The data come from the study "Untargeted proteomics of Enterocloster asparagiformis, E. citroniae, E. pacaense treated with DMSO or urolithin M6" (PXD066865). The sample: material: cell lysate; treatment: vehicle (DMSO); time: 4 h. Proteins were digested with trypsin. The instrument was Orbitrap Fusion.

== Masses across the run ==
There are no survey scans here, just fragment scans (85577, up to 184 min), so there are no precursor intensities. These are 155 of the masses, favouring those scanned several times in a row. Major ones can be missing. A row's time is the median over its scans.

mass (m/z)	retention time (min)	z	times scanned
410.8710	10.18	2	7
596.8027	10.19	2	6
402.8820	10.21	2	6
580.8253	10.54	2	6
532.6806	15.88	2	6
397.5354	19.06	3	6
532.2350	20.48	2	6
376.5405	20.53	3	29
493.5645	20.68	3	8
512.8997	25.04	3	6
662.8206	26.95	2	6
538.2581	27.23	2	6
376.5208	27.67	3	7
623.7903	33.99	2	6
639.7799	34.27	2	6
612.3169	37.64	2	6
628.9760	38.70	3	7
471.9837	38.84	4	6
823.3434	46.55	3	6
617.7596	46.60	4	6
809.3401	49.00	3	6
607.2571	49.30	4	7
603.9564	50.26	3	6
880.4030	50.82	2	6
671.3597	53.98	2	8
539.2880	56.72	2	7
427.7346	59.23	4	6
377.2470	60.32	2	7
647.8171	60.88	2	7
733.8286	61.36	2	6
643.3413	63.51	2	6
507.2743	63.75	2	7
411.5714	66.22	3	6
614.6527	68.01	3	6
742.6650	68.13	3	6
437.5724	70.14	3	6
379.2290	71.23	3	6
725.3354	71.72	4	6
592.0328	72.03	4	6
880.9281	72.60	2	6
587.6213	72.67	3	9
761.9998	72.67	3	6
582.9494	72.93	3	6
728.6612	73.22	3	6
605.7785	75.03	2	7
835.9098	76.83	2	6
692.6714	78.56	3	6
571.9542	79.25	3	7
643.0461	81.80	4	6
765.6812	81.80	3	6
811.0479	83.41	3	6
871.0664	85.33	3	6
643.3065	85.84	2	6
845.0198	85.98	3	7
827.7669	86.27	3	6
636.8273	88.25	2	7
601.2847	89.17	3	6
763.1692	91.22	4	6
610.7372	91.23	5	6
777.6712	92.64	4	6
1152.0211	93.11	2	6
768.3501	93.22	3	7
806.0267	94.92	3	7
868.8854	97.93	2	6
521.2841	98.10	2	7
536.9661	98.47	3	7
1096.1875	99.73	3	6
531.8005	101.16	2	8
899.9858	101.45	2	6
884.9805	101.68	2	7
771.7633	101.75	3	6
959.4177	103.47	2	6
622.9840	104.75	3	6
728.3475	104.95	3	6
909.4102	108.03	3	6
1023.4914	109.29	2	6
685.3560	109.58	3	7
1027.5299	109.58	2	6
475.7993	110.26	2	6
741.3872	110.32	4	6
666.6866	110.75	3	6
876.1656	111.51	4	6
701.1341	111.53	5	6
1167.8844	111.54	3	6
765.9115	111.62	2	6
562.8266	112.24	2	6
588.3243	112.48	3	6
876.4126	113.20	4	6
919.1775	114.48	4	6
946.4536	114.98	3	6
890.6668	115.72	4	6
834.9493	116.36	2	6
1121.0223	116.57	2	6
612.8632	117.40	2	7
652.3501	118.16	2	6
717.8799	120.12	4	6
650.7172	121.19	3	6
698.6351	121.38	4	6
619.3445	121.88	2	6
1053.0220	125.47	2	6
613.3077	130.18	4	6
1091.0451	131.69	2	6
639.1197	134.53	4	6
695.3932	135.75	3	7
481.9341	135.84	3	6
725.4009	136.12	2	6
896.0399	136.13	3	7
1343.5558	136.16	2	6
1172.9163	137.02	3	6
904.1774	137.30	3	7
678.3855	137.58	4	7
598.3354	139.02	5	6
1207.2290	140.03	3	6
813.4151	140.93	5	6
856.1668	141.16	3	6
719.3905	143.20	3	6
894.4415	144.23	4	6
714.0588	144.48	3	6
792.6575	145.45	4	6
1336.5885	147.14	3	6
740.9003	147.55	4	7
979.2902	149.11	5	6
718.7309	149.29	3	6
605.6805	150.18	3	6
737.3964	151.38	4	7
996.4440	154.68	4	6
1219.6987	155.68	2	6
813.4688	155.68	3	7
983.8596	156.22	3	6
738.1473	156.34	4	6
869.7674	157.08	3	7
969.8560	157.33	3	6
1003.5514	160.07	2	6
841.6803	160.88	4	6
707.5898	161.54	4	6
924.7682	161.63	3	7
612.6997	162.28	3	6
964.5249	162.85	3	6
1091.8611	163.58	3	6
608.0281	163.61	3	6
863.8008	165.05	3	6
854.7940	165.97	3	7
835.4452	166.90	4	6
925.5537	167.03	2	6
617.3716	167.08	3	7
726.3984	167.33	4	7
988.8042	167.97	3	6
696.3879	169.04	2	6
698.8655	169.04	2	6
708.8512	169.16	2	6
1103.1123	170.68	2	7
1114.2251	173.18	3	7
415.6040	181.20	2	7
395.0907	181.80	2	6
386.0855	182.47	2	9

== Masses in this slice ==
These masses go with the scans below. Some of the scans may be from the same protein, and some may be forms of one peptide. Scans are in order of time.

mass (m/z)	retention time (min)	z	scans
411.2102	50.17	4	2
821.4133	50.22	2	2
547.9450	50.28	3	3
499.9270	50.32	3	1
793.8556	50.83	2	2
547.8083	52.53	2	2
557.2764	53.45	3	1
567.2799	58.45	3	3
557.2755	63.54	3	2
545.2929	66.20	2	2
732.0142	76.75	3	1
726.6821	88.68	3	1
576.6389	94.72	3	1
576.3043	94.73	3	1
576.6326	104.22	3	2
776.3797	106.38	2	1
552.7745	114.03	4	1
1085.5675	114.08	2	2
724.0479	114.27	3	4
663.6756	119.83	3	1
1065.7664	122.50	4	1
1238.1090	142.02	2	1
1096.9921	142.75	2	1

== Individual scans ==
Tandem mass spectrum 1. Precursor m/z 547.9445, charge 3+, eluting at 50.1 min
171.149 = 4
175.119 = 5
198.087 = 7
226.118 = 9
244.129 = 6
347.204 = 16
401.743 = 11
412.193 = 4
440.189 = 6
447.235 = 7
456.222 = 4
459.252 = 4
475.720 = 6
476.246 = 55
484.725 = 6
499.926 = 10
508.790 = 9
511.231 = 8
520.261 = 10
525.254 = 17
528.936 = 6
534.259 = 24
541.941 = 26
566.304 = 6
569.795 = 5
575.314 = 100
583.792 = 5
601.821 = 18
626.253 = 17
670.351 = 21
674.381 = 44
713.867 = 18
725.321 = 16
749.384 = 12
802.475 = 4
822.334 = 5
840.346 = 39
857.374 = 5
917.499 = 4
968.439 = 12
Putative peptide: GSASHADVDKVVEATR
Probability: 0.99
From: Phosphate acetyltransferase (pta, A0ABV1D5M5, Enterocloster hominis)
Labelled peaks:
  175.119 y1
  198.087 b3-18
  244.129 internal-DK
  347.204 y3
  401.743 y7^2
  412.193 a5
  440.189 b5
  459.252 y8^2
  475.720 b10-18^2
  476.246 y4
  484.725 b10^2
  499.926 y14^3
  508.790 y9^2
  525.254 b11-18^2
  528.936 y15^3
  534.259 b11^2
  541.941 p-18^3
  566.304 y10^2
  575.314 y5
  583.792 b12^2
  601.821 y11^2
  626.253 b7
  670.351 y12^2
  674.381 y6
  713.867 y13^2
  725.321 b8
  749.384 y14^2
  802.475 y7
  822.334 b9-18
  840.346 b9
  917.499 y8
  968.439 b10

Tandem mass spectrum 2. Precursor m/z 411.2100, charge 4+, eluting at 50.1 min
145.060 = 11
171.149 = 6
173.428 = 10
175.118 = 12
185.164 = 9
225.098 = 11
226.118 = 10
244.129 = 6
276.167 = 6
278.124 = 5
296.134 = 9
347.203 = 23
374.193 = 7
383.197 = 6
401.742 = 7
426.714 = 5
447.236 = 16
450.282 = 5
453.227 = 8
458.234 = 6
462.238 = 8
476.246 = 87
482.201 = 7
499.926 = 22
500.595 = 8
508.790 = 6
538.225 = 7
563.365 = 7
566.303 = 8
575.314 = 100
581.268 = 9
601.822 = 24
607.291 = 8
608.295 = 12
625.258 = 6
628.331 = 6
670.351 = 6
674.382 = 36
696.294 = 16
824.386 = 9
Same neutral mass as scan 1, at another charge and at about the same time. Shared peaks include that scan's y5, y6, y7^2, y9^2, y10^2, y11^2, y12^2 and y14^3.
Putative peptide: GSASHADVDKVVEATR
Probability: 0.99
From: Phosphate acetyltransferase (pta, A0ABV1D5M5, Enterocloster hominis)
Labelled peaks:
  145.060 b2
  175.118 y1
  225.098 internal-SH
  244.129 internal-DK
  276.167 y2
  278.124 internal-ASH-18
  296.134 internal-ASH
  347.203 y3
  401.742 y7^2
  447.236 y12^3
  458.234 y4-18
  476.246 y4
  499.926 y14^3
  508.790 y9^2
  566.303 y10^2
  575.314 y5
  601.822 y11^2
  670.351 y12^2
  674.382 y6

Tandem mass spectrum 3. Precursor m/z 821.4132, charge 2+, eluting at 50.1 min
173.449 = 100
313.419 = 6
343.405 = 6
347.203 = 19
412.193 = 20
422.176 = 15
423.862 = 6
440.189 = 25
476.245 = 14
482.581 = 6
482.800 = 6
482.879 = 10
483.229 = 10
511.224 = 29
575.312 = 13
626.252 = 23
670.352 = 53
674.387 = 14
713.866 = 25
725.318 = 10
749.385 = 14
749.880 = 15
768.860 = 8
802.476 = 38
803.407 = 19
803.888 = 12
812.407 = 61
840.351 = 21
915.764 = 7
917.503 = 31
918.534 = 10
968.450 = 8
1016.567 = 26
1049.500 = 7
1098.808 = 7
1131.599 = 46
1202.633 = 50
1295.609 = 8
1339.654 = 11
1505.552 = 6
Same neutral mass as scan 1, in a different charge state and at about the same time. Shared peaks include that scan's y4, y5, y6, y7, y8, y12^2, y13^2 and y14^2.
Putative peptide: GSASHADVDKVVEATR
Probability: 0.99
From: Phosphate acetyltransferase (pta, A0ABV1D5M5, Enterocloster hominis)
Labelled peaks:
  347.203 y3
  412.193 a5
  422.176 b5-18
  440.189 b5
  476.245 y4
  483.229 a6
  511.224 b6
  575.312 y5
  626.252 b7
  670.352 y12^2
  674.387 y6
  713.866 y13^2
  725.318 b8
  749.385 y14^2
  749.880 y14^2 isotope
  802.476 y7
  812.407 p-18^2
  840.351 b9
  917.503 y8
  968.450 b10
  1016.567 y9
  1049.500 b11-18
  1131.599 y10
  1202.633 y11
  1295.609 b13

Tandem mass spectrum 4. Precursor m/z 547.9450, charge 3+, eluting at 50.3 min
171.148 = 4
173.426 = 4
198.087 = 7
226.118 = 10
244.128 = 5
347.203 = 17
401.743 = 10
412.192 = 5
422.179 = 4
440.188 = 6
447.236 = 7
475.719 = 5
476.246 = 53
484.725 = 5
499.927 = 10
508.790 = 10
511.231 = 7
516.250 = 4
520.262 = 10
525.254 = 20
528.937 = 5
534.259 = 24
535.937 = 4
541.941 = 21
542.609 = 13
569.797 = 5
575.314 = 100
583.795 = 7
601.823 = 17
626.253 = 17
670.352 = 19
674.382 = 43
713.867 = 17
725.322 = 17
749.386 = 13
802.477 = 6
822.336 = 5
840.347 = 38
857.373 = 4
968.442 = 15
The same neutral mass as scan 3, in a different charge state and at about the same time. Shared peaks include that scan's y3, y4, y5, y6, y7, y12^2, y13^2 and y14^2.
Putative peptide: GSASHADVDKVVEATR
Probability: 0.99
From: Phosphate acetyltransferase (pta, A0ABV1D5M5, Enterocloster hominis)
Labelled peaks:
  198.087 b3-18
  244.128 internal-DK
  347.203 y3
  401.743 y7^2
  412.192 a5
  422.179 b5-18
  440.188 b5
  475.719 b10-18^2
  476.246 y4
  484.725 b10^2
  499.927 y14^3
  508.790 y9^2
  511.231 b6
  525.254 b11-18^2
  528.937 y15^3
  534.259 b11^2
  541.941 p-18^3
  575.314 y5
  583.795 b12^2
  601.823 y11^2
  626.253 b7
  670.352 y12^2
  674.382 y6
  713.867 y13^2
  725.322 b8
  749.386 y14^2
  802.477 y7
  822.336 b9-18
  840.347 b9
  968.442 b10

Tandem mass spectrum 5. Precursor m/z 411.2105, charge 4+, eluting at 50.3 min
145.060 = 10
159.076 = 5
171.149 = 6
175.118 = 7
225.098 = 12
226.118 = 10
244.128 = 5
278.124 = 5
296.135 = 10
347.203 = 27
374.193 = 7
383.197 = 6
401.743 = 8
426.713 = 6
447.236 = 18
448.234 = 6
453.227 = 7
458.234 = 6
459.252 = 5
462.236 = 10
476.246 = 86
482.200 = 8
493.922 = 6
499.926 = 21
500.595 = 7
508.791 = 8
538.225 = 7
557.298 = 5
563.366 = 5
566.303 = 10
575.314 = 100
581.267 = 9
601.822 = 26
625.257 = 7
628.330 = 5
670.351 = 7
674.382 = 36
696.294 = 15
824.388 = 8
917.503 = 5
Same neutral mass as scan 4, at another charge and at about the same time. Shared peaks include scan 4's y4, y5, y6, y7^2, y9^2, y11^2, y12^2 and y14^3.
Putative peptide: GSASHADVDKVVEATR
Probability: 0.99
From: Phosphate acetyltransferase (pta, A0ABV1D5M5, Enterocloster hominis)
Labelled peaks:
  145.060 b2
  159.076 internal-SA
  175.118 y1
  225.098 internal-SH
  244.128 internal-DK
  278.124 internal-ASH-18
  296.135 internal-ASH
  347.203 y3
  401.743 y7^2
  447.236 y12^3
  458.234 y4-18
  459.252 y8^2
  476.246 y4
  499.926 y14^3
  508.791 y9^2
  557.298 y5-18
  566.303 y10^2
  575.314 y5
  601.822 y11^2
  670.351 y12^2
  674.382 y6
  917.503 y8

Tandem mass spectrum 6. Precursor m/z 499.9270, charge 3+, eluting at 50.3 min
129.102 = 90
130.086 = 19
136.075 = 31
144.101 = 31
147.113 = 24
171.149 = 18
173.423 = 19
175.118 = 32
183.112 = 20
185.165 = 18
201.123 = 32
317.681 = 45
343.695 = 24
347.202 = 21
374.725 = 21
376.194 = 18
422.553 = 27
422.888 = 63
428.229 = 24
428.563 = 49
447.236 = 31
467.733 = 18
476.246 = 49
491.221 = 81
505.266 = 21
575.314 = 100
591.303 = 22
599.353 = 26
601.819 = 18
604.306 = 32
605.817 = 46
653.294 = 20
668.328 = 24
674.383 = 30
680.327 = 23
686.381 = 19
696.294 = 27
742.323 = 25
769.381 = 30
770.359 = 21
Relative to scan 2, this peptide measures about 144.05 Da lighter. Recurring here: scan 2's y1, y3, y4, y5, y6, y11^2 and y12^3.
Putative peptide: ASHADVDKVVEATR
Probability: 0.99
From: Phosphate acetyltransferase (pta, A0ABV1D5M5, Enterocloster hominis)
Labelled peaks:
  175.118 y1
  347.202 y3
  447.236 y12^3
  476.246 y4
  575.314 y5
  601.819 y11^2
  674.383 y6
  696.294 b7

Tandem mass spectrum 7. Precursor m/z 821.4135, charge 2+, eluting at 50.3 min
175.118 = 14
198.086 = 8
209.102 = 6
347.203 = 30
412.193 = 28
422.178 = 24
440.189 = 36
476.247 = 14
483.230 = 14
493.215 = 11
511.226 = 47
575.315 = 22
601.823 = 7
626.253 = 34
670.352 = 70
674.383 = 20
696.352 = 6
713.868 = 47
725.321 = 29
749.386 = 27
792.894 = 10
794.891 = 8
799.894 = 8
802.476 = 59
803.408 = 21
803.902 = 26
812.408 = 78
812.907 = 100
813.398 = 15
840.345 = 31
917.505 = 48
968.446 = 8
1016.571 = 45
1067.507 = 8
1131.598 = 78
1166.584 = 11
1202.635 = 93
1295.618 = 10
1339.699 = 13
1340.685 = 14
Same neutral mass as scan 5, in a different charge state and at about the same time. Recurring here: scan 5's y1, y3, y4, y5, y6, y8, y11^2 and y12^2.
Putative peptide: GSASHADVDKVVEATR
Probability: 0.99
From: Phosphate acetyltransferase (pta, A0ABV1D5M5, Enterocloster hominis)
Labelled peaks:
  175.118 y1
  198.086 b3-18
  209.102 internal-HA
  347.203 y3
  412.193 a5
  422.178 b5-18
  440.189 b5
  476.247 y4
  483.230 a6
  493.215 b6-18
  511.226 b6
  575.315 y5
  601.823 y11^2
  626.253 b7
  670.352 y12^2
  674.383 y6
  713.868 y13^2
  725.321 b8
  749.386 y14^2
  792.894 y15^2
  802.476 y7
  812.408 p-18^2
  812.907 p-17^2
  840.345 b9
  917.505 y8
  968.446 b10
  1016.571 y9
  1067.507 b11
  1131.598 y10
  1166.584 b12
  1202.635 y11
  1295.618 b13
  1339.699 y12

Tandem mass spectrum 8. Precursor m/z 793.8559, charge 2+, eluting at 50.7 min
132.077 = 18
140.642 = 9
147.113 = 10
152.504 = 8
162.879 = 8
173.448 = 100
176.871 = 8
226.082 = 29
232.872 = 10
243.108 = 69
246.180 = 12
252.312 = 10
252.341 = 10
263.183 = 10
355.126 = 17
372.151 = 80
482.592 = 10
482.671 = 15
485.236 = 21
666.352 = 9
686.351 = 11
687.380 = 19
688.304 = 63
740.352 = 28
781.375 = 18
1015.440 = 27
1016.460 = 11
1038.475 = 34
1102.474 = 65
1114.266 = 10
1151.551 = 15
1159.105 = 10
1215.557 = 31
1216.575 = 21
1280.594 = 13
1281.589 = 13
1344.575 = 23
Putative peptide: NQELSSM(ox)DM(ox)SSVVK
Probability: 0.99
From: DUF4412 domain-containing protein (CLOSTASPAR_03288, C0D1Z9, [Clostridium] asparagiforme)
Labelled peaks:
  147.113 y1
  226.082 b2-17
  243.108 b2
  246.180 y2
  355.126 b3-17
  372.151 b3
  485.236 b4
  666.352 y6
  781.375 y7
  1015.440 y9
  1038.475 y10-64
  1102.474 y10
  1215.557 y11
  1280.594 y12-64
  1281.589 y12-64 isotope

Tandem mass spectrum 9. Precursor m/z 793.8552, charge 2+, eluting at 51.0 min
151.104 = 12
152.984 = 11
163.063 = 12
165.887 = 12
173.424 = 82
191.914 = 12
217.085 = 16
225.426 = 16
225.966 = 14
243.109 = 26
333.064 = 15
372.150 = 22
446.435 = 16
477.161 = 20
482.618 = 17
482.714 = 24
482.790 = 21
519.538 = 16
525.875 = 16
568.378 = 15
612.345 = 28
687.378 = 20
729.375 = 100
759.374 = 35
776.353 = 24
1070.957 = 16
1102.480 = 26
Same precursor as scan 8 and at about the same time. Shared peaks include that scan's b2, b3 and y10.
Putative peptide: NQELSSM(ox)DM(ox)SSVVK
Probability: 0.60
From: DUF4412 domain-containing protein (CLOSTASPAR_03288, C0D1Z9, [Clostridium] asparagiforme), if the peptide is right
Labelled peaks:
  243.109 b2
  372.150 b3
  1102.480 y10

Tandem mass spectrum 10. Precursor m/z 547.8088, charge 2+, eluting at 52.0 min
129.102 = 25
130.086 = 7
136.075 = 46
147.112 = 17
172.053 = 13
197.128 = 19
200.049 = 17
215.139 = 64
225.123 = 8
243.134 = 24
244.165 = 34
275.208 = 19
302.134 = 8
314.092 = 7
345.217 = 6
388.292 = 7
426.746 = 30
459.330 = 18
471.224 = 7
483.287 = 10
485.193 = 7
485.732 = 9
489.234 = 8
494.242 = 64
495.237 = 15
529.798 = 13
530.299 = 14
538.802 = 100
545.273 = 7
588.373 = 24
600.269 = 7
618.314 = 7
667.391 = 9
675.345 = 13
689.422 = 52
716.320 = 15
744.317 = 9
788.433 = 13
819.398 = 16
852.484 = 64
Putative peptide: ELYTEAIKK
Probability: 0.99
From: DUF4412 domain-containing protein (CLOSTASPAR_03288, C0D1Z9, [Clostridium] asparagiforme)
Labelled peaks:
  129.102 y1-18
  130.086 y1-17
  136.075 imm. Y
  147.112 y1
  215.139 a2
  225.123 b2-18
  243.134 b2
  275.208 y2
  302.134 internal-TEA
  345.217 y6^2
  388.292 y3
  426.746 y7^2
  459.330 y4
  483.287 y8^2
  489.234 b4-18
  538.802 p-18^2
  588.373 y5
  689.422 y6
  852.484 y7

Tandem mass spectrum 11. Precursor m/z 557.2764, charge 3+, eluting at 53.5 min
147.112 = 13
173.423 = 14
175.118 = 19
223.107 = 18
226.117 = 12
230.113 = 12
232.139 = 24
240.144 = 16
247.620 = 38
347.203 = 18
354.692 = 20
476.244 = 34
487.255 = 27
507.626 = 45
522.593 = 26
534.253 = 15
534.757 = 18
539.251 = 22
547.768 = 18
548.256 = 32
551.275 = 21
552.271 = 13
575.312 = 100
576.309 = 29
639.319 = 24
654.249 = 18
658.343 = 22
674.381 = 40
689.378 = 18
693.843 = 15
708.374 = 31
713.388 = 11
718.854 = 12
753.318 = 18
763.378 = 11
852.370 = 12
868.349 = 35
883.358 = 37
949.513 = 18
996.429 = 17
Against scan 4, the neutral mass is about 27.99 Da heavier. The peaks in common include that scan's y3, y4, y5 and y6. Shifted by that mass, divided by the ion's charge: scan 4's b7 to 654.249, b8 to 753.318, b9 to 868.349, b10 to 996.429, b11^2 to 548.256.
Putative peptide: GSAS(fo)HADVDKVVEATR
Probability: 0.75
Could also be: (fo)-GSASHADVDKVVEATR (confidence 0.05)
Localization is not certain.
From: Phosphate acetyltransferase (pta, A0ABV1D5M5, Enterocloster hominis), if the peptide is right
Labelled peaks, taking the likeliest candidate:
  175.118 y1
  230.113 y4-17^2
  347.203 y3
  476.244 y4
  539.251 b11-18^2
  548.256 b11^2
  551.275 p-18^3
  575.312 y5
  654.249 b7
  674.381 y6
  718.854 y13-18^2
  753.318 b8
  763.378 y14^2
  868.349 b9
  996.429 b10

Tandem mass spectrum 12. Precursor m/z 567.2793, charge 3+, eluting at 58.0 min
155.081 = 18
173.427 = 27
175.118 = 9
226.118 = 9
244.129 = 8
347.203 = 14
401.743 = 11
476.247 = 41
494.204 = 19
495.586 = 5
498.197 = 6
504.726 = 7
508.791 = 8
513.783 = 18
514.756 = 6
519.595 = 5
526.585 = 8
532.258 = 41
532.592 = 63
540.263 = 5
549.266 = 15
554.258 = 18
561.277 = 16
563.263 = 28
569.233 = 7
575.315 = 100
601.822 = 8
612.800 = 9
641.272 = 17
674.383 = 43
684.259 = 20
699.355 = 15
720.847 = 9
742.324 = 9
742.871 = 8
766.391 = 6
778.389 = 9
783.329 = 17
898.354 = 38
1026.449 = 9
Putative peptide: not identified

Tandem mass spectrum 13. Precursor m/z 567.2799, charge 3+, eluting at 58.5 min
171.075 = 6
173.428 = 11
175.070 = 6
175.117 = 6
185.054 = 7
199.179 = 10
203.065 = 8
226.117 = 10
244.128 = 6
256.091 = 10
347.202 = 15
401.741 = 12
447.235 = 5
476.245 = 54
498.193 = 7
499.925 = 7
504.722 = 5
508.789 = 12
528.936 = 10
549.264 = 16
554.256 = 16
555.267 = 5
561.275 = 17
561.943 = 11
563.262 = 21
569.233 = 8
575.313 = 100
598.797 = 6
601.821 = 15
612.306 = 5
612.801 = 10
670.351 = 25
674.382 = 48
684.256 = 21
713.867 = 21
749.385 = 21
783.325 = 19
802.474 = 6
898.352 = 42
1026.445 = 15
Putative peptide: no peptide assigned

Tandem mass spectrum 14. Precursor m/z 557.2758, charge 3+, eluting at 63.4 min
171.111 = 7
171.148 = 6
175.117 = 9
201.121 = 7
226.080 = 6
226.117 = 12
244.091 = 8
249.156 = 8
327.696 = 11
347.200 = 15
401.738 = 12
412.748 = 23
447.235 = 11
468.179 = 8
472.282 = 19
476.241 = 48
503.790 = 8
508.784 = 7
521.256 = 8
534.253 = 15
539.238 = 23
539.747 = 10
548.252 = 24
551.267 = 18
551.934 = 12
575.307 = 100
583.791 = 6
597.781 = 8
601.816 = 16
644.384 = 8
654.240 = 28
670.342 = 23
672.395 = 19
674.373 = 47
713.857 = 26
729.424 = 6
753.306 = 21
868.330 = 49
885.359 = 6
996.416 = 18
Against scan 4, the neutral mass is about 27.99 Da heavier. Shared peaks include scan 4's y4, y5, y6, y7^2, y9^2, y11^2, y12^2 and y13^2. Shifted by that mass: that scan's b5 to 468.179, b7 to 654.240, b8 to 753.306, b9 to 868.330, b10 to 996.416.
Putative peptide: (fo)-GSASHADVDKVVEATR
Probability: 0.50
Could also be: GS(fo)ASHADVDKVVEATR (confidence 0.35)
Localization is not certain.
From: Phosphate acetyltransferase (pta, A0ABV1D5M5, Enterocloster hominis)
Labelled peaks, taking the likeliest candidate:
  175.117 y1
  226.080 b3-18
  244.091 b3
  347.200 y3
  401.738 y7^2
  468.179 b5
  476.241 y4
  508.784 y9^2
  539.238 b11-18^2
  548.252 b11^2
  551.267 p-18^3
  575.307 y5
  597.781 b12^2
  601.816 y11^2
  654.240 b7
  670.342 y12^2
  674.373 y6
  713.857 y13^2
  753.306 b8
  868.330 b9
  996.416 b10

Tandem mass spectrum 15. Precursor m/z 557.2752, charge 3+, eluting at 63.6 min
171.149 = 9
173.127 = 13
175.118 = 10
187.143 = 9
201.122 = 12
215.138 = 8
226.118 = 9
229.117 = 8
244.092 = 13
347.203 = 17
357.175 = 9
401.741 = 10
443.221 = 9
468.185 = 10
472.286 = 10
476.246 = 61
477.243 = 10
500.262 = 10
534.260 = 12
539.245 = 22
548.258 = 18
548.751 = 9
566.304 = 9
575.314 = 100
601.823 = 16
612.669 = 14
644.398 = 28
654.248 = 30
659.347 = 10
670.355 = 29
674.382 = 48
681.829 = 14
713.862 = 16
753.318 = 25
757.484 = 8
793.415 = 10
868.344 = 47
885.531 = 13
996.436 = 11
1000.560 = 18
Compared with scan 4, this peptide measures about 27.99 Da heavier. Recurring here: that scan's y3, y4, y5, y6, y7^2, y11^2, y12^2 and y13^2. Shifted by that mass: that scan's b5 to 468.185, b7 to 654.248, b8 to 753.318, b9 to 868.344, b10 to 996.436.
Putative peptide: (fo)-GSASHADVDKVVEATR
Probability: 0.60
Could also be: GS(fo)ASHADVDKVVEATR (confidence 0.25)
Localization is not certain.
From: Phosphate acetyltransferase (pta, A0ABV1D5M5, Enterocloster hominis)
Labelled peaks, taking the likeliest candidate:
  175.118 y1
  201.122 internal-VE-28
  229.117 internal-VE
  244.092 b3
  347.203 y3
  401.741 y7^2
  468.185 b5
  476.246 y4
  539.245 b11-18^2
  548.258 b11^2
  566.304 y10^2
  575.314 y5
  601.823 y11^2
  654.248 b7
  670.355 y12^2
  674.382 y6
  713.862 y13^2
  753.318 b8
  868.344 b9
  996.436 b10

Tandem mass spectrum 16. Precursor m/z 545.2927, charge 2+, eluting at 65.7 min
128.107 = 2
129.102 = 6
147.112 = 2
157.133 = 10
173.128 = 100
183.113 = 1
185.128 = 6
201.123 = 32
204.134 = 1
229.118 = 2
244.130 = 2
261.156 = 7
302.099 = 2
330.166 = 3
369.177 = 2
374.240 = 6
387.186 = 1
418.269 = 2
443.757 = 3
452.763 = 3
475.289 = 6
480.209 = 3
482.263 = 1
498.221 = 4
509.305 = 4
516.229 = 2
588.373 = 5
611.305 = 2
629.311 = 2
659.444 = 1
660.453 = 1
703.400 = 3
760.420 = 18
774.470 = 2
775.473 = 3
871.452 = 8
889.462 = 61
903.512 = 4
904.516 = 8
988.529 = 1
Putative peptide: TVEGDLTLNK
Probability: 0.99
From: DUF4412 domain-containing protein (CLOSTASPAR_03288, C0D1Z9, [Clostridium] asparagiforme)
Labelled peaks:
  129.102 y1-18
  147.112 y1
  173.128 a2
  183.113 b2-18
  201.123 b2
  229.118 internal-VE
  244.130 y2-17
  261.156 y2
  302.099 internal-EGD
  330.166 b3
  369.177 b4-18
  374.240 y3
  387.186 b4
  475.289 y4
  588.373 y5
  703.400 y6
  760.420 y7
  871.452 y8-18
  889.462 y8
  988.529 y9
Likely co-fragmented peptide: ALEDLKTLGK [z=2] - b2 185.128, y2 204.134, y4 418.269, y6 659.444, y7 774.470, y8 903.512

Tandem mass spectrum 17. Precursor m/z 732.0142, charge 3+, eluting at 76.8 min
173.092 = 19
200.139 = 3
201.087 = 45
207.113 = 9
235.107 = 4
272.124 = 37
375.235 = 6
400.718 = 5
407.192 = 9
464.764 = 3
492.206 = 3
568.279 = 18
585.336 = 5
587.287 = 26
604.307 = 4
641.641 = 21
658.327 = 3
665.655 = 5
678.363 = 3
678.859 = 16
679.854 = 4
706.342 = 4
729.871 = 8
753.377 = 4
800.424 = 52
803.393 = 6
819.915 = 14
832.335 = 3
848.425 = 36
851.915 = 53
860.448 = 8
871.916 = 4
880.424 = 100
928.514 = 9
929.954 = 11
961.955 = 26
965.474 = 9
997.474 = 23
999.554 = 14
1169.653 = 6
Putative peptide: AEAYGPM[+15.9949]C[+58.0055]QGIAKPVNDLSR
Probability: 0.90
From: Phosphate acetyltransferase (pta, A0ABV1D5M5, Enterocloster hominis)
Labelled peaks:
  173.092 a2
  200.139 internal-AK
  201.087 b2
  207.113 internal-AY-28
  235.107 internal-AY
  272.124 b3
  375.235 y3
  400.718 y7^2
  464.764 y8^2
  492.206 b5
  585.336 y11^2
  604.307 y5
  641.641 y17^3
  729.871 y13^2
  800.424 y7
  803.393 y14^2
  819.915 y15-64^2
  848.425 y16-64^2
  851.915 y15^2
  871.916 y16-17^2
  880.424 y16^2
  928.514 y8
  929.954 y17-64^2
  961.955 y17^2
  965.474 y18-64^2
  997.474 y18^2
  999.554 y9
  1169.653 y11

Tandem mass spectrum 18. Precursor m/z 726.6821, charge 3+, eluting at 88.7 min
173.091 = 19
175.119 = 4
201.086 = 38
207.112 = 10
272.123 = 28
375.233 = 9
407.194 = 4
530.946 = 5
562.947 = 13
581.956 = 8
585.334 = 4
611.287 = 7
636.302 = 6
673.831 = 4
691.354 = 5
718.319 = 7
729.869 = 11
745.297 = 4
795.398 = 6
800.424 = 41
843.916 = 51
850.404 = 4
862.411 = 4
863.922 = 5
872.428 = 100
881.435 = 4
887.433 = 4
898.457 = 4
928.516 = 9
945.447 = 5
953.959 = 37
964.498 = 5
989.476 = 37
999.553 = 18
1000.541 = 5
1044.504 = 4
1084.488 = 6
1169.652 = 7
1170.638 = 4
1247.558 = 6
Compared with scan 17, this peptide measures about 16.00 Da lighter. Shared peaks include that scan's b3, y3, y7, y8, y9, y11, y11^2 and y13^2. Moved by the same mass, divided by the ion's charge: that scan's y14^2 to 795.398, y15^2 to 843.916, y16^2 to 872.428, y17^2 to 953.959, y18^2 to 989.476.
Putative peptide: AEAYGPMC[+58.0055]QGIAKPVNDLSR
Probability: 0.90
From: Phosphate acetyltransferase (pta, A0ABV1D5M5, Enterocloster hominis)
Labelled peaks:
  173.091 a2
  175.119 y1
  201.086 b2
  272.123 b3
  375.233 y3
  585.334 y11^2
  729.869 y13^2
  795.398 y14^2
  800.424 y7
  843.916 y15^2
  872.428 y16^2
  928.516 y8
  945.447 y17-17^2
  953.959 y17^2
  989.476 y18^2
  999.553 y9
  1169.652 y11

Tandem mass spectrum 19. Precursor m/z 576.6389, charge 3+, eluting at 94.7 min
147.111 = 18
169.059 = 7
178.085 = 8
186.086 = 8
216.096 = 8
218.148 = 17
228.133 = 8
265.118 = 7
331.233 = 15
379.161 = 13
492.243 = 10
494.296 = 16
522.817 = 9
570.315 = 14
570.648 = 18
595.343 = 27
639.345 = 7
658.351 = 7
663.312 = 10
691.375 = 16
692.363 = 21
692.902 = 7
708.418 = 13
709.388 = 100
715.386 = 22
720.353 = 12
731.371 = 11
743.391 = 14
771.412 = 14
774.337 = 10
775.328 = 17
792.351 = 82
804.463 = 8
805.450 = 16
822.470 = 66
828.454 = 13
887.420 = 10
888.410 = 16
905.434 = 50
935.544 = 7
Putative peptide: ANGKYEEILNTYIAK selected as M+1
Probability: 0.99
From: Polar amino acid transport system substrate-binding protein (ABID13_005175, A0ABV2G5K5, Enterocloster citroniae)
Labelled peaks:
  147.111 y1
  169.059 b2-17
  186.086 b2
  216.096 internal-NT
  218.148 y2
  228.133 internal-LN
  265.118 internal-TY
  331.233 y3
  379.161 internal-NTY
  492.243 internal-LNTY
  494.296 y4
  595.343 y5
  663.312 b6
  691.375 y6-18
  692.363 y6-17
  709.388 y6
  771.412 y13^2
  774.337 b7-18
  775.328 b7-17
  792.351 b7
  804.463 y7-18
  805.450 y7-17
  822.470 y7
  887.420 b8-18
  888.410 b8-17
  905.434 b8

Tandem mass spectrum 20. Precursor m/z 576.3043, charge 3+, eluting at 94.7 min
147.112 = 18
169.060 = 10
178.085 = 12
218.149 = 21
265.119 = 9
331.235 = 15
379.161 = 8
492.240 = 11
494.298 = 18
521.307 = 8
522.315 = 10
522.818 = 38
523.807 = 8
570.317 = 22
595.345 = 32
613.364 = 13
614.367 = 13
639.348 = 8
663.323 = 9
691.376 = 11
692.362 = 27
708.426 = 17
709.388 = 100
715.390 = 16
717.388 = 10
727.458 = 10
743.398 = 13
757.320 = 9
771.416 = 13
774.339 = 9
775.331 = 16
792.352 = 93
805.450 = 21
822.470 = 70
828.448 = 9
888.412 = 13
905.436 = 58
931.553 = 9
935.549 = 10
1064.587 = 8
Putative peptide: ANGKYEEILNTYIAK
Probability: 0.99
From: Polar amino acid transport system substrate-binding protein (ABID13_005175, A0ABV2G5K5, Enterocloster citroniae)
Labelled peaks:
  147.112 y1
  169.060 b2-17
  218.149 y2
  265.119 internal-TY
  331.235 y3
  379.161 internal-NTY
  494.298 y4
  523.807 y9-18^2
  595.345 y5
  691.376 y6-18
  692.362 y6-17
  709.388 y6
  771.416 y13^2
  774.339 b7-18
  775.331 b7-17
  792.352 b7
  805.450 y7-17
  822.470 y7
  828.448 y14^2
  888.412 b8-17
  905.436 b8
  935.549 y8
  1064.587 y9

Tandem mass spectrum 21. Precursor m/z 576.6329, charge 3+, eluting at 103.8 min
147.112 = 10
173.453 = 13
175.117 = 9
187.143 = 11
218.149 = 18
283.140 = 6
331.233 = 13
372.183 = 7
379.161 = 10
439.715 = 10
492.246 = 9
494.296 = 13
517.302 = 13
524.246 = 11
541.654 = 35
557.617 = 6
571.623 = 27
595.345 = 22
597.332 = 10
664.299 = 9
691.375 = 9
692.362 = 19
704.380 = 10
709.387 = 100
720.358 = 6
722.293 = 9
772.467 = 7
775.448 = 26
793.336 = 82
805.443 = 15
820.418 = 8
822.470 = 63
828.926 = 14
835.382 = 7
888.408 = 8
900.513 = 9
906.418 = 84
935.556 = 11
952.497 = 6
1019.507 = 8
Against scan 20, this peptide measures about 0.99 Da heavier. The peaks in common include scan 20's y1, y2, y3, y4, y5, y6, y7 and y8. Moved by the same mass, divided by the ion's charge: scan 20's b7 to 793.336, b8 to 906.418, y14^2 to 828.926.
Putative peptide: AN(deam)GKYEEILNTYIAK
Probability: 0.98
From: Polar amino acid transport system substrate-binding protein (ABID13_005175, A0ABV2G5K5, Enterocloster citroniae)
Labelled peaks:
  147.112 y1
  218.149 y2
  331.233 y3
  372.183 b4
  379.161 internal-NTY
  492.246 internal-LNTY
  494.296 y4
  595.345 y5
  597.332 y10^2
  664.299 b6
  691.375 y6-18
  692.362 y6-17
  709.387 y6
  793.336 b7
  805.443 y7-17
  820.418 y14-17^2
  822.470 y7
  828.926 y14^2
  888.408 b8-18
  906.418 b8
  935.556 y8
  1019.507 b9

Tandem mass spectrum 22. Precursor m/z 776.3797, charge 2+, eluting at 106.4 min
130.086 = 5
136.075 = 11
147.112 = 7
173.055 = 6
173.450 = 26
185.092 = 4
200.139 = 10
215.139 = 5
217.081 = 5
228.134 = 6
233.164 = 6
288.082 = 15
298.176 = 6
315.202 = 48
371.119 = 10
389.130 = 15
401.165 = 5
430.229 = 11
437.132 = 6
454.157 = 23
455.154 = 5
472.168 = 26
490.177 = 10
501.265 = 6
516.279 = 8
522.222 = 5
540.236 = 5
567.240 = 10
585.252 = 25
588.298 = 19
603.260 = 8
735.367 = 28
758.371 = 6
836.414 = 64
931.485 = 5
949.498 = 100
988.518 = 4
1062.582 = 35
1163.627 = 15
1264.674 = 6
Putative peptide: DGDTTILTFSADPAK
Probability: 0.99
From: DUF4412 domain-containing protein (CLOSTASPAR_03288, C0D1Z9, [Clostridium] asparagiforme)
Labelled peaks:
  130.086 y1-17
  147.112 y1
  173.055 b2
  200.139 y2-18
  215.139 internal-TI
  217.081 internal-DT
  288.082 b3
  298.176 y3-17
  315.202 y3
  371.119 b4-18
  389.130 b4
  430.229 y4
  472.168 b5-18
  490.177 b5
  501.265 y5
  585.252 b6-18
  588.298 y6
  603.260 b6
  735.367 y7
  836.414 y8
  931.485 y9-18
  949.498 y9
  1062.582 y10
  1163.627 y11
  1264.674 y12

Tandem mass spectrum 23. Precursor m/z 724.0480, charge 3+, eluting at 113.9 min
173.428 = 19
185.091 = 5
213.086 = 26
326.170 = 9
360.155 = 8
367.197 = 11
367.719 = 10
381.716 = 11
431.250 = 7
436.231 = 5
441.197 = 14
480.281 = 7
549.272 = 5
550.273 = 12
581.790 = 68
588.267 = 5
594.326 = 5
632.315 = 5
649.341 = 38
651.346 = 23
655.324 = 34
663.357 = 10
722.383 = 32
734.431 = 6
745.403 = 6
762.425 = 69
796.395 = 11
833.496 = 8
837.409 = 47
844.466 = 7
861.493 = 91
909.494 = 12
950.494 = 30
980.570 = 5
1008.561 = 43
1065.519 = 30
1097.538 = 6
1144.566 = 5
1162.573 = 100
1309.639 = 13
Putative peptide: VAGHANVLVFPDLDAGNIGYK
Probability: 0.99
From: Phosphate acetyltransferase (pta, A0ABV1D5M5, Enterocloster hominis)
Labelled peaks:
  185.091 internal-PD-28
  213.086 internal-PD
  326.170 internal-PDL
  360.155 internal-FPD
  367.197 y3
  381.716 b8^2
  431.250 b9^2
  436.231 b5
  441.197 internal-PDLD
  480.281 y4
  550.273 b6
  581.790 y11^2
  594.326 y5
  632.315 b7-17
  649.341 b7
  651.346 y6
  655.324 y12^2
  722.383 y7
  734.431 a8
  745.403 b8-17
  762.425 b8
  833.496 a9
  837.409 y8
  844.466 b9-17
  861.493 b9
  950.494 y9
  980.570 a10
  1008.561 b10
  1065.519 y10
  1144.566 y11-18
  1162.573 y11
  1309.639 y12

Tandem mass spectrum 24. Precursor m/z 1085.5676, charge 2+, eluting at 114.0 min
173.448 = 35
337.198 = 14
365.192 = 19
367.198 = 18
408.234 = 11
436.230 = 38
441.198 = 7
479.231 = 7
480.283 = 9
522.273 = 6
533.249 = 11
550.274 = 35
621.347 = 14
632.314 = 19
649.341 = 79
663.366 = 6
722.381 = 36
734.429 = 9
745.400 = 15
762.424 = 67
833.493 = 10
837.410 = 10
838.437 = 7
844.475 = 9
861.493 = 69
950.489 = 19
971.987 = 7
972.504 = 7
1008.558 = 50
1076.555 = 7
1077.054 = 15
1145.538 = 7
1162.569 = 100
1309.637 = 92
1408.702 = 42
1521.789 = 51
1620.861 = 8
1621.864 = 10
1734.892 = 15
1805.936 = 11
The same neutral mass as scan 23, at another charge and at about the same time. The peaks in common include scan 23's b10, y3, y4, y7, y8, y9, y11 and y12.
Putative peptide: VAGHANVLVFPDLDAGNIGYK
Probability: 0.99
From: Phosphate acetyltransferase (pta, A0ABV1D5M5, Enterocloster hominis)
Labelled peaks:
  337.198 a4
  365.192 b4
  367.198 y3
  408.234 a5
  436.230 b5
  441.198 internal-PDLD
  480.283 y4
  522.273 a6
  533.249 b6-17
  550.274 b6
  621.347 a7
  632.314 b7-17
  649.341 b7
  722.381 y7
  734.429 a8
  745.400 b8-17
  762.424 b8
  833.493 a9
  837.410 y8
  861.493 b9
  950.489 y9
  1008.558 b10
  1076.555 p-18^2
  1077.054 p-17^2
  1145.538 y11-17
  1162.569 y11
  1309.637 y12
  1408.702 y13
  1521.789 y14
  1620.861 y15
  1621.864 y15 isotope
  1734.892 y16
  1805.936 y17

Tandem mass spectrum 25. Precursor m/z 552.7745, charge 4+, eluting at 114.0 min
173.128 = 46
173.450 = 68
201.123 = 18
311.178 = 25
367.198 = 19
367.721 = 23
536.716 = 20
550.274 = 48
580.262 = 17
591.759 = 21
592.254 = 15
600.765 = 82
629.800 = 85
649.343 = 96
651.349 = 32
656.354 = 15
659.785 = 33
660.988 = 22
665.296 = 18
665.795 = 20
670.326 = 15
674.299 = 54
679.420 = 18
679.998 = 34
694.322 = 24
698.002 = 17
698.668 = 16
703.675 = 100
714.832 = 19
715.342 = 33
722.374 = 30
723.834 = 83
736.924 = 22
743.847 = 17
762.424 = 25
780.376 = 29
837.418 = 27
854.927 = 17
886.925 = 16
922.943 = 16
Against scan 23, the neutral mass is about 37.95 Da heavier. Shared peaks include that scan's b6, b7, b8, y3, y6 and y8. Shifted by that mass, divided by the ion's charge: that scan's y11^2 to 600.765, y12^2 to 674.299.
Putative peptide: VAGHANVLVFPDLDAGNIGYK with a calcium ion in place of two protons (+37.947 Da) (unlocalised)
Probability: 0.90
From: Phosphate acetyltransferase (pta, A0ABV1D5M5, Enterocloster hominis)
Labelled peaks:
  367.198 y3
  550.274 b6
  591.759 y11-18^2
  592.254 y11-17^2
  600.765 y11^2
  629.800 b12^2
  649.343 b7
  651.349 y6
  660.988 y18^3
  665.296 y12-18^2
  665.795 y12-18^2 isotope
  674.299 y12^2
  679.998 y19^3
  703.675 y20^3
  714.832 y13-18^2
  723.834 y13^2
  762.424 b8
  780.376 y14^2
  837.418 y8
  886.925 y16^2

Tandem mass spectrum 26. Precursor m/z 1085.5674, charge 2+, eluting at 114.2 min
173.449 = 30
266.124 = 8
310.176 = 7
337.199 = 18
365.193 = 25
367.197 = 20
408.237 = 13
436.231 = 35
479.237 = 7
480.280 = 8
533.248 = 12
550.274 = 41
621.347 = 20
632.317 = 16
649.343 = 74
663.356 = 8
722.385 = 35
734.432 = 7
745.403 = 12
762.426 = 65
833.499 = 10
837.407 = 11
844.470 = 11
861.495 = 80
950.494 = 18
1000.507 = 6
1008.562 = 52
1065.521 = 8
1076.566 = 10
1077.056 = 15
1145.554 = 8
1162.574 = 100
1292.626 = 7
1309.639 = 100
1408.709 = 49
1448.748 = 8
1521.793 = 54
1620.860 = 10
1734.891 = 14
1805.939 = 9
The same precursor as scan 24 and at about the same time. The peaks in common include that scan's y9, y11, y12, y13, y14, y15, y16 and y17.
Putative peptide: VAGHANVLVFPDLDAGNIGYK
Probability: 0.99
From: Phosphate acetyltransferase (pta, A0ABV1D5M5, Enterocloster hominis)
Labelled peaks:
  266.124 internal-AGH
  310.176 y2
  337.199 a4
  365.193 b4
  367.197 y3
  408.237 a5
  436.231 b5
  480.280 y4
  533.248 b6-17
  550.274 b6
  621.347 a7
  632.317 b7-17
  649.343 b7
  722.385 y7
  734.432 a8
  745.403 b8-17
  762.426 b8
  833.499 a9
  837.407 y8
  844.470 b9-17
  861.495 b9
  950.494 y9
  1000.507 y19^2
  1008.562 b10
  1065.521 y10
  1076.566 p-18^2
  1077.056 p-17^2
  1145.554 y11-17
  1162.574 y11
  1292.626 y12-17
  1309.639 y12
  1408.709 y13
  1448.748 b14
  1521.793 y14
  1620.860 y15
  1734.891 y16
  1805.939 y17

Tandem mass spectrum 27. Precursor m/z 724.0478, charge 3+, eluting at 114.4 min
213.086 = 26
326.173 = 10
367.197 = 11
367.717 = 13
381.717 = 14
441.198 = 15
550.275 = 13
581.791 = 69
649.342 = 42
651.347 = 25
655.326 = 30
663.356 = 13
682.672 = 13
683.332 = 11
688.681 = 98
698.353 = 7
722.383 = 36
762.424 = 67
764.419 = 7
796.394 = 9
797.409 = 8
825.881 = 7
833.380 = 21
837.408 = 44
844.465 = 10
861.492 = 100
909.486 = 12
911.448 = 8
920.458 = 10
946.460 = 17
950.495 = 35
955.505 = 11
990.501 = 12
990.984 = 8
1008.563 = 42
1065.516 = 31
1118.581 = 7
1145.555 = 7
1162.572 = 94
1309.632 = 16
Same precursor as scan 23. Shared peaks include scan 23's y7, y8, y9, y10, y11, y11^2, y12 and y12^2.
Putative peptide: VAGHANVLVFPDLDAGNIGYK
Probability: 0.99
From: Phosphate acetyltransferase (pta, A0ABV1D5M5, Enterocloster hominis)
Labelled peaks:
  213.086 internal-PD
  326.173 y6^2
  367.197 y3
  381.717 b8^2
  441.198 internal-PDLD
  550.275 b6
  581.791 y11^2
  649.342 b7
  651.347 y6
  655.326 y12^2
  722.383 y7
  762.424 b8
  837.408 y8
  844.465 b9-17
  861.492 b9
  950.495 y9
  1008.563 b10
  1065.516 y10
  1145.555 y11-17
  1162.572 y11
  1309.632 y12

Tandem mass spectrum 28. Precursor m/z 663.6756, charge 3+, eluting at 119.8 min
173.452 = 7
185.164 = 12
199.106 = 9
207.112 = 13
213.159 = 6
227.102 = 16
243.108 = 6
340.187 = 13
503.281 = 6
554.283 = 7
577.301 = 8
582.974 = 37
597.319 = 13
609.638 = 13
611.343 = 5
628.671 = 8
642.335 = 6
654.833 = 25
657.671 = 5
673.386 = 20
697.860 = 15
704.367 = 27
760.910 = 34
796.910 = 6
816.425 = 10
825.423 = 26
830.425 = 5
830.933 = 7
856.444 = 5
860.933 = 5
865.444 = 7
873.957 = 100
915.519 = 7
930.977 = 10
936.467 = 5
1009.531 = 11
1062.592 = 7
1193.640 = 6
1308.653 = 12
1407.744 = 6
Putative peptide: GANPELVDMFNKGLENIK
Probability: 0.99
From: Polar amino acid transport system substrate-binding protein (ABID13_005175, A0ABV2G5K5, Enterocloster citroniae)
Labelled peaks:
  185.164 internal-LV-28
  199.106 internal-PE-28
  213.159 internal-LV
  227.102 internal-PE
  243.108 b3
  340.187 internal-PEL
  503.281 y4
  554.283 internal-PELVD
  582.974 y15^3
  597.319 y10^2
  654.833 y11^2
  657.671 p-18^3
  673.386 y6
  704.367 y12^2
  760.910 y13^2
  816.425 y14-18^2
  825.423 y14^2
  865.444 y15-17^2
  873.957 y15^2
  915.519 y8
  930.977 y16^2
  1062.592 y9
  1193.640 y10
  1308.653 y11

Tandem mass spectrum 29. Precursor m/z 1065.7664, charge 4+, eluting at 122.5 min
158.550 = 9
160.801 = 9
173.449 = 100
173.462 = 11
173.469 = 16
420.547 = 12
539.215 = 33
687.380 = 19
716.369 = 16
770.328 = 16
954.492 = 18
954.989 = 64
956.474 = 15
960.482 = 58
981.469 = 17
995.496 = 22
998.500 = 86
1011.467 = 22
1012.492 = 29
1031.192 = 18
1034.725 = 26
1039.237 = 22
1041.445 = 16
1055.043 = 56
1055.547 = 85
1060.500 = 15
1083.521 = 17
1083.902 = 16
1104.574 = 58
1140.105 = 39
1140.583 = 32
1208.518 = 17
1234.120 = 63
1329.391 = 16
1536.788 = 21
Putative peptide: IQKYDFSEPYYDSGVGMAVLSGSDITTYDQLKGQNVAAK selected as M+1
Probability: 0.60
From: Polar amino acid transport system substrate-binding protein (ABID13_005175, A0ABV2G5K5, Enterocloster citroniae), if the peptide is right
Labelled peaks:
  539.215 internal-PYYD
  687.380 y7
  954.989 y18^2
  998.500 y19^2
  1011.467 b8
  1055.043 y20^2
  1055.547 y20^2 isotope
  1083.521 y31^3
  1104.574 y21^2
  1140.105 y22^2
  1234.120 y24^2
  1536.788 y14

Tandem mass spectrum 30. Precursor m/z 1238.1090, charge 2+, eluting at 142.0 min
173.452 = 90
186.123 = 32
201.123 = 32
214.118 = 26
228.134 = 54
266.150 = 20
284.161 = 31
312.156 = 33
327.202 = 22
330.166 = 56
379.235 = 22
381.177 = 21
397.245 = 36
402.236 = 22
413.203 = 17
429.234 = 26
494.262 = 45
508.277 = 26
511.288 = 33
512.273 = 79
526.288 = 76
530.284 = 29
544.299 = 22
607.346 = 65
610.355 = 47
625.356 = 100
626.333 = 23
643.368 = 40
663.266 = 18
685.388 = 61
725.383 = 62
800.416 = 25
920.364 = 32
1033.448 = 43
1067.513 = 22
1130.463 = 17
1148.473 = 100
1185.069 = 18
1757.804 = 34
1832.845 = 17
Putative peptide: TVEVTLPDTEGYQEIDPSVLNVG
Probability: 0.90
From: DUF4412 domain-containing protein (CLOSTASPAR_03288, C0D1Z9, [Clostridium] asparagiforme)
Labelled peaks:
  201.123 b2
  266.150 internal-PSV-18
  284.161 internal-PSV
  312.156 b3-18
  327.202 internal-VLN
  330.166 b3
  397.245 internal-PSVL
  402.236 y4
  413.203 internal-IDPS
  429.234 b4
  511.288 internal-PSVLN
  512.273 b5-18
  530.284 b5
  610.355 internal-PSVLNV
  625.356 b6-18
  643.368 b6
  663.266 internal-PDTEGY
  685.388 y7
  800.416 y8
  1832.845 y17

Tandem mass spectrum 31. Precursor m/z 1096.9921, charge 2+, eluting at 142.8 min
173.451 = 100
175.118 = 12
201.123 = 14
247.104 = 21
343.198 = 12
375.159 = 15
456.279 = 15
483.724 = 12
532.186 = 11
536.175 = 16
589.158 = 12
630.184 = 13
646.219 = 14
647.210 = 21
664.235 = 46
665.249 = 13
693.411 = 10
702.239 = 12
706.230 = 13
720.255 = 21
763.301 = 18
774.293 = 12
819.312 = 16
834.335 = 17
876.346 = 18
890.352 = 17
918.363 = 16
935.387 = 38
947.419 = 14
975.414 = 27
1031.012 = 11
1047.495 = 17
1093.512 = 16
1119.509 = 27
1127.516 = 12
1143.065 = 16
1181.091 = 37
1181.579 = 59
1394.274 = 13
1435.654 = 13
Putative peptide: GC[+58.0055]SADDIVGVVAITAVQC[+58.0055]QNN
Probability: 0.90
From: Phosphate acetyltransferase (pta, A0ABV1D5M5, Enterocloster hominis)
Labelled peaks:
  247.104 y2
  375.159 y3
  536.175 y4
  589.158 b6-18
  647.210 y5-17
  664.235 y5
  702.239 b7-18
  720.255 b7
  763.301 y6
  819.312 b8
  834.335 y7
  876.346 b9
  918.363 y8-17
  935.387 y8
  947.419 a10
  975.414 b10
  1119.509 y10
  1127.516 b12-18

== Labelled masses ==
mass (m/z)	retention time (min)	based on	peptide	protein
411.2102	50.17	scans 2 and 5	GSASHADVDKVVEATR	pta
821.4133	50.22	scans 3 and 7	GSASHADVDKVVEATR	pta
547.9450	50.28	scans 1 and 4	GSASHADVDKVVEATR	pta
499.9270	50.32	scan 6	ASHADVDKVVEATR	pta
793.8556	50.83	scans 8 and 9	NQELSSM(ox)DM(ox)SSVVK	DUF4412 domain-containing protein (C0D1Z9)
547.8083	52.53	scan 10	ELYTEAIKK	DUF4412 domain-containing protein (C0D1Z9)
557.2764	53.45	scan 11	GSAS(fo)HADVDKVVEATR (uncertain)	pta, if the peptide is right
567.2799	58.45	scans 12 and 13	unknown	-
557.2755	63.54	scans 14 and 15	(fo)-GSASHADVDKVVEATR (site uncertain)	pta
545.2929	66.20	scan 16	TVEGDLTLNK	DUF4412 domain-containing protein (C0D1Z9)
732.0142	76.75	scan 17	AEAYGPM[+15.9949]C[+58.0055]QGIAKPVNDLSR	pta
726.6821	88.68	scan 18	AEAYGPMC[+58.0055]QGIAKPVNDLSR	pta
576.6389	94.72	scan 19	ANGKYEEILNTYIAK selected as M+1	Polar amino acid transport system substrate-binding protein (A0ABV2G5K5)
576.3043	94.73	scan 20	ANGKYEEILNTYIAK	Polar amino acid transport system substrate-binding protein (A0ABV2G5K5)
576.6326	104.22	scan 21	AN(deam)GKYEEILNTYIAK	Polar amino acid transport system substrate-binding protein (A0ABV2G5K5)
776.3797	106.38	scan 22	DGDTTILTFSADPAK	DUF4412 domain-containing protein (C0D1Z9)
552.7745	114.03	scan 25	VAGHANVLVFPDLDAGNIGYK + a calcium ion in place of two protons (+37.947 Da) (site open)	pta
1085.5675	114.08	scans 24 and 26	VAGHANVLVFPDLDAGNIGYK	pta
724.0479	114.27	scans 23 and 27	VAGHANVLVFPDLDAGNIGYK	pta
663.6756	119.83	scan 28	GANPELVDMFNKGLENIK	Polar amino acid transport system substrate-binding protein (A0ABV2G5K5)
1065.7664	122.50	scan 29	IQKYDFSEPYYDSGVGMAVLSGSDITTYDQLKGQNVAAK selected as M+1 (uncertain)	Polar amino acid transport system substrate-binding protein (A0ABV2G5K5), if the peptide is right
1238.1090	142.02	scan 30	TVEVTLPDTEGYQEIDPSVLNVG	DUF4412 domain-containing protein (C0D1Z9)
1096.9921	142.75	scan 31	GC[+58.0055]SADDIVGVVAITAVQC[+58.0055]QNN	pta

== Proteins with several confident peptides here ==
- Scans 1, 2, 3, 4, 5, 6, 7, 14, 15, 17, 18, 23, 24, 25, 26, 27 and 31: 5 peptides of Phosphate acetyltransferase (pta, A0ABV1D5M5, Enterocloster hominis). These scans cover residues 213-228, 263-283 and 291-331 of its 331 residues. Scan 11 may belong here too.
- Scans 8, 10, 16, 22 and 30: 5 peptides of DUF4412 domain-containing protein (CLOSTASPAR_03288, C0D1Z9, [Clostridium] asparagiforme). These scans cover residues 32-54, 152-166, 194-203 and 241-263 of its 263 residues. Scan 9 may belong here too.
- Scans 19, 20, 21 and 28: 2 peptides of Polar amino acid transport system substrate-binding protein (ABID13_005175, A0ABV2G5K5, Enterocloster citroniae). These scans cover residues 250-282 of its 282 residues. Scan 29 may belong here too.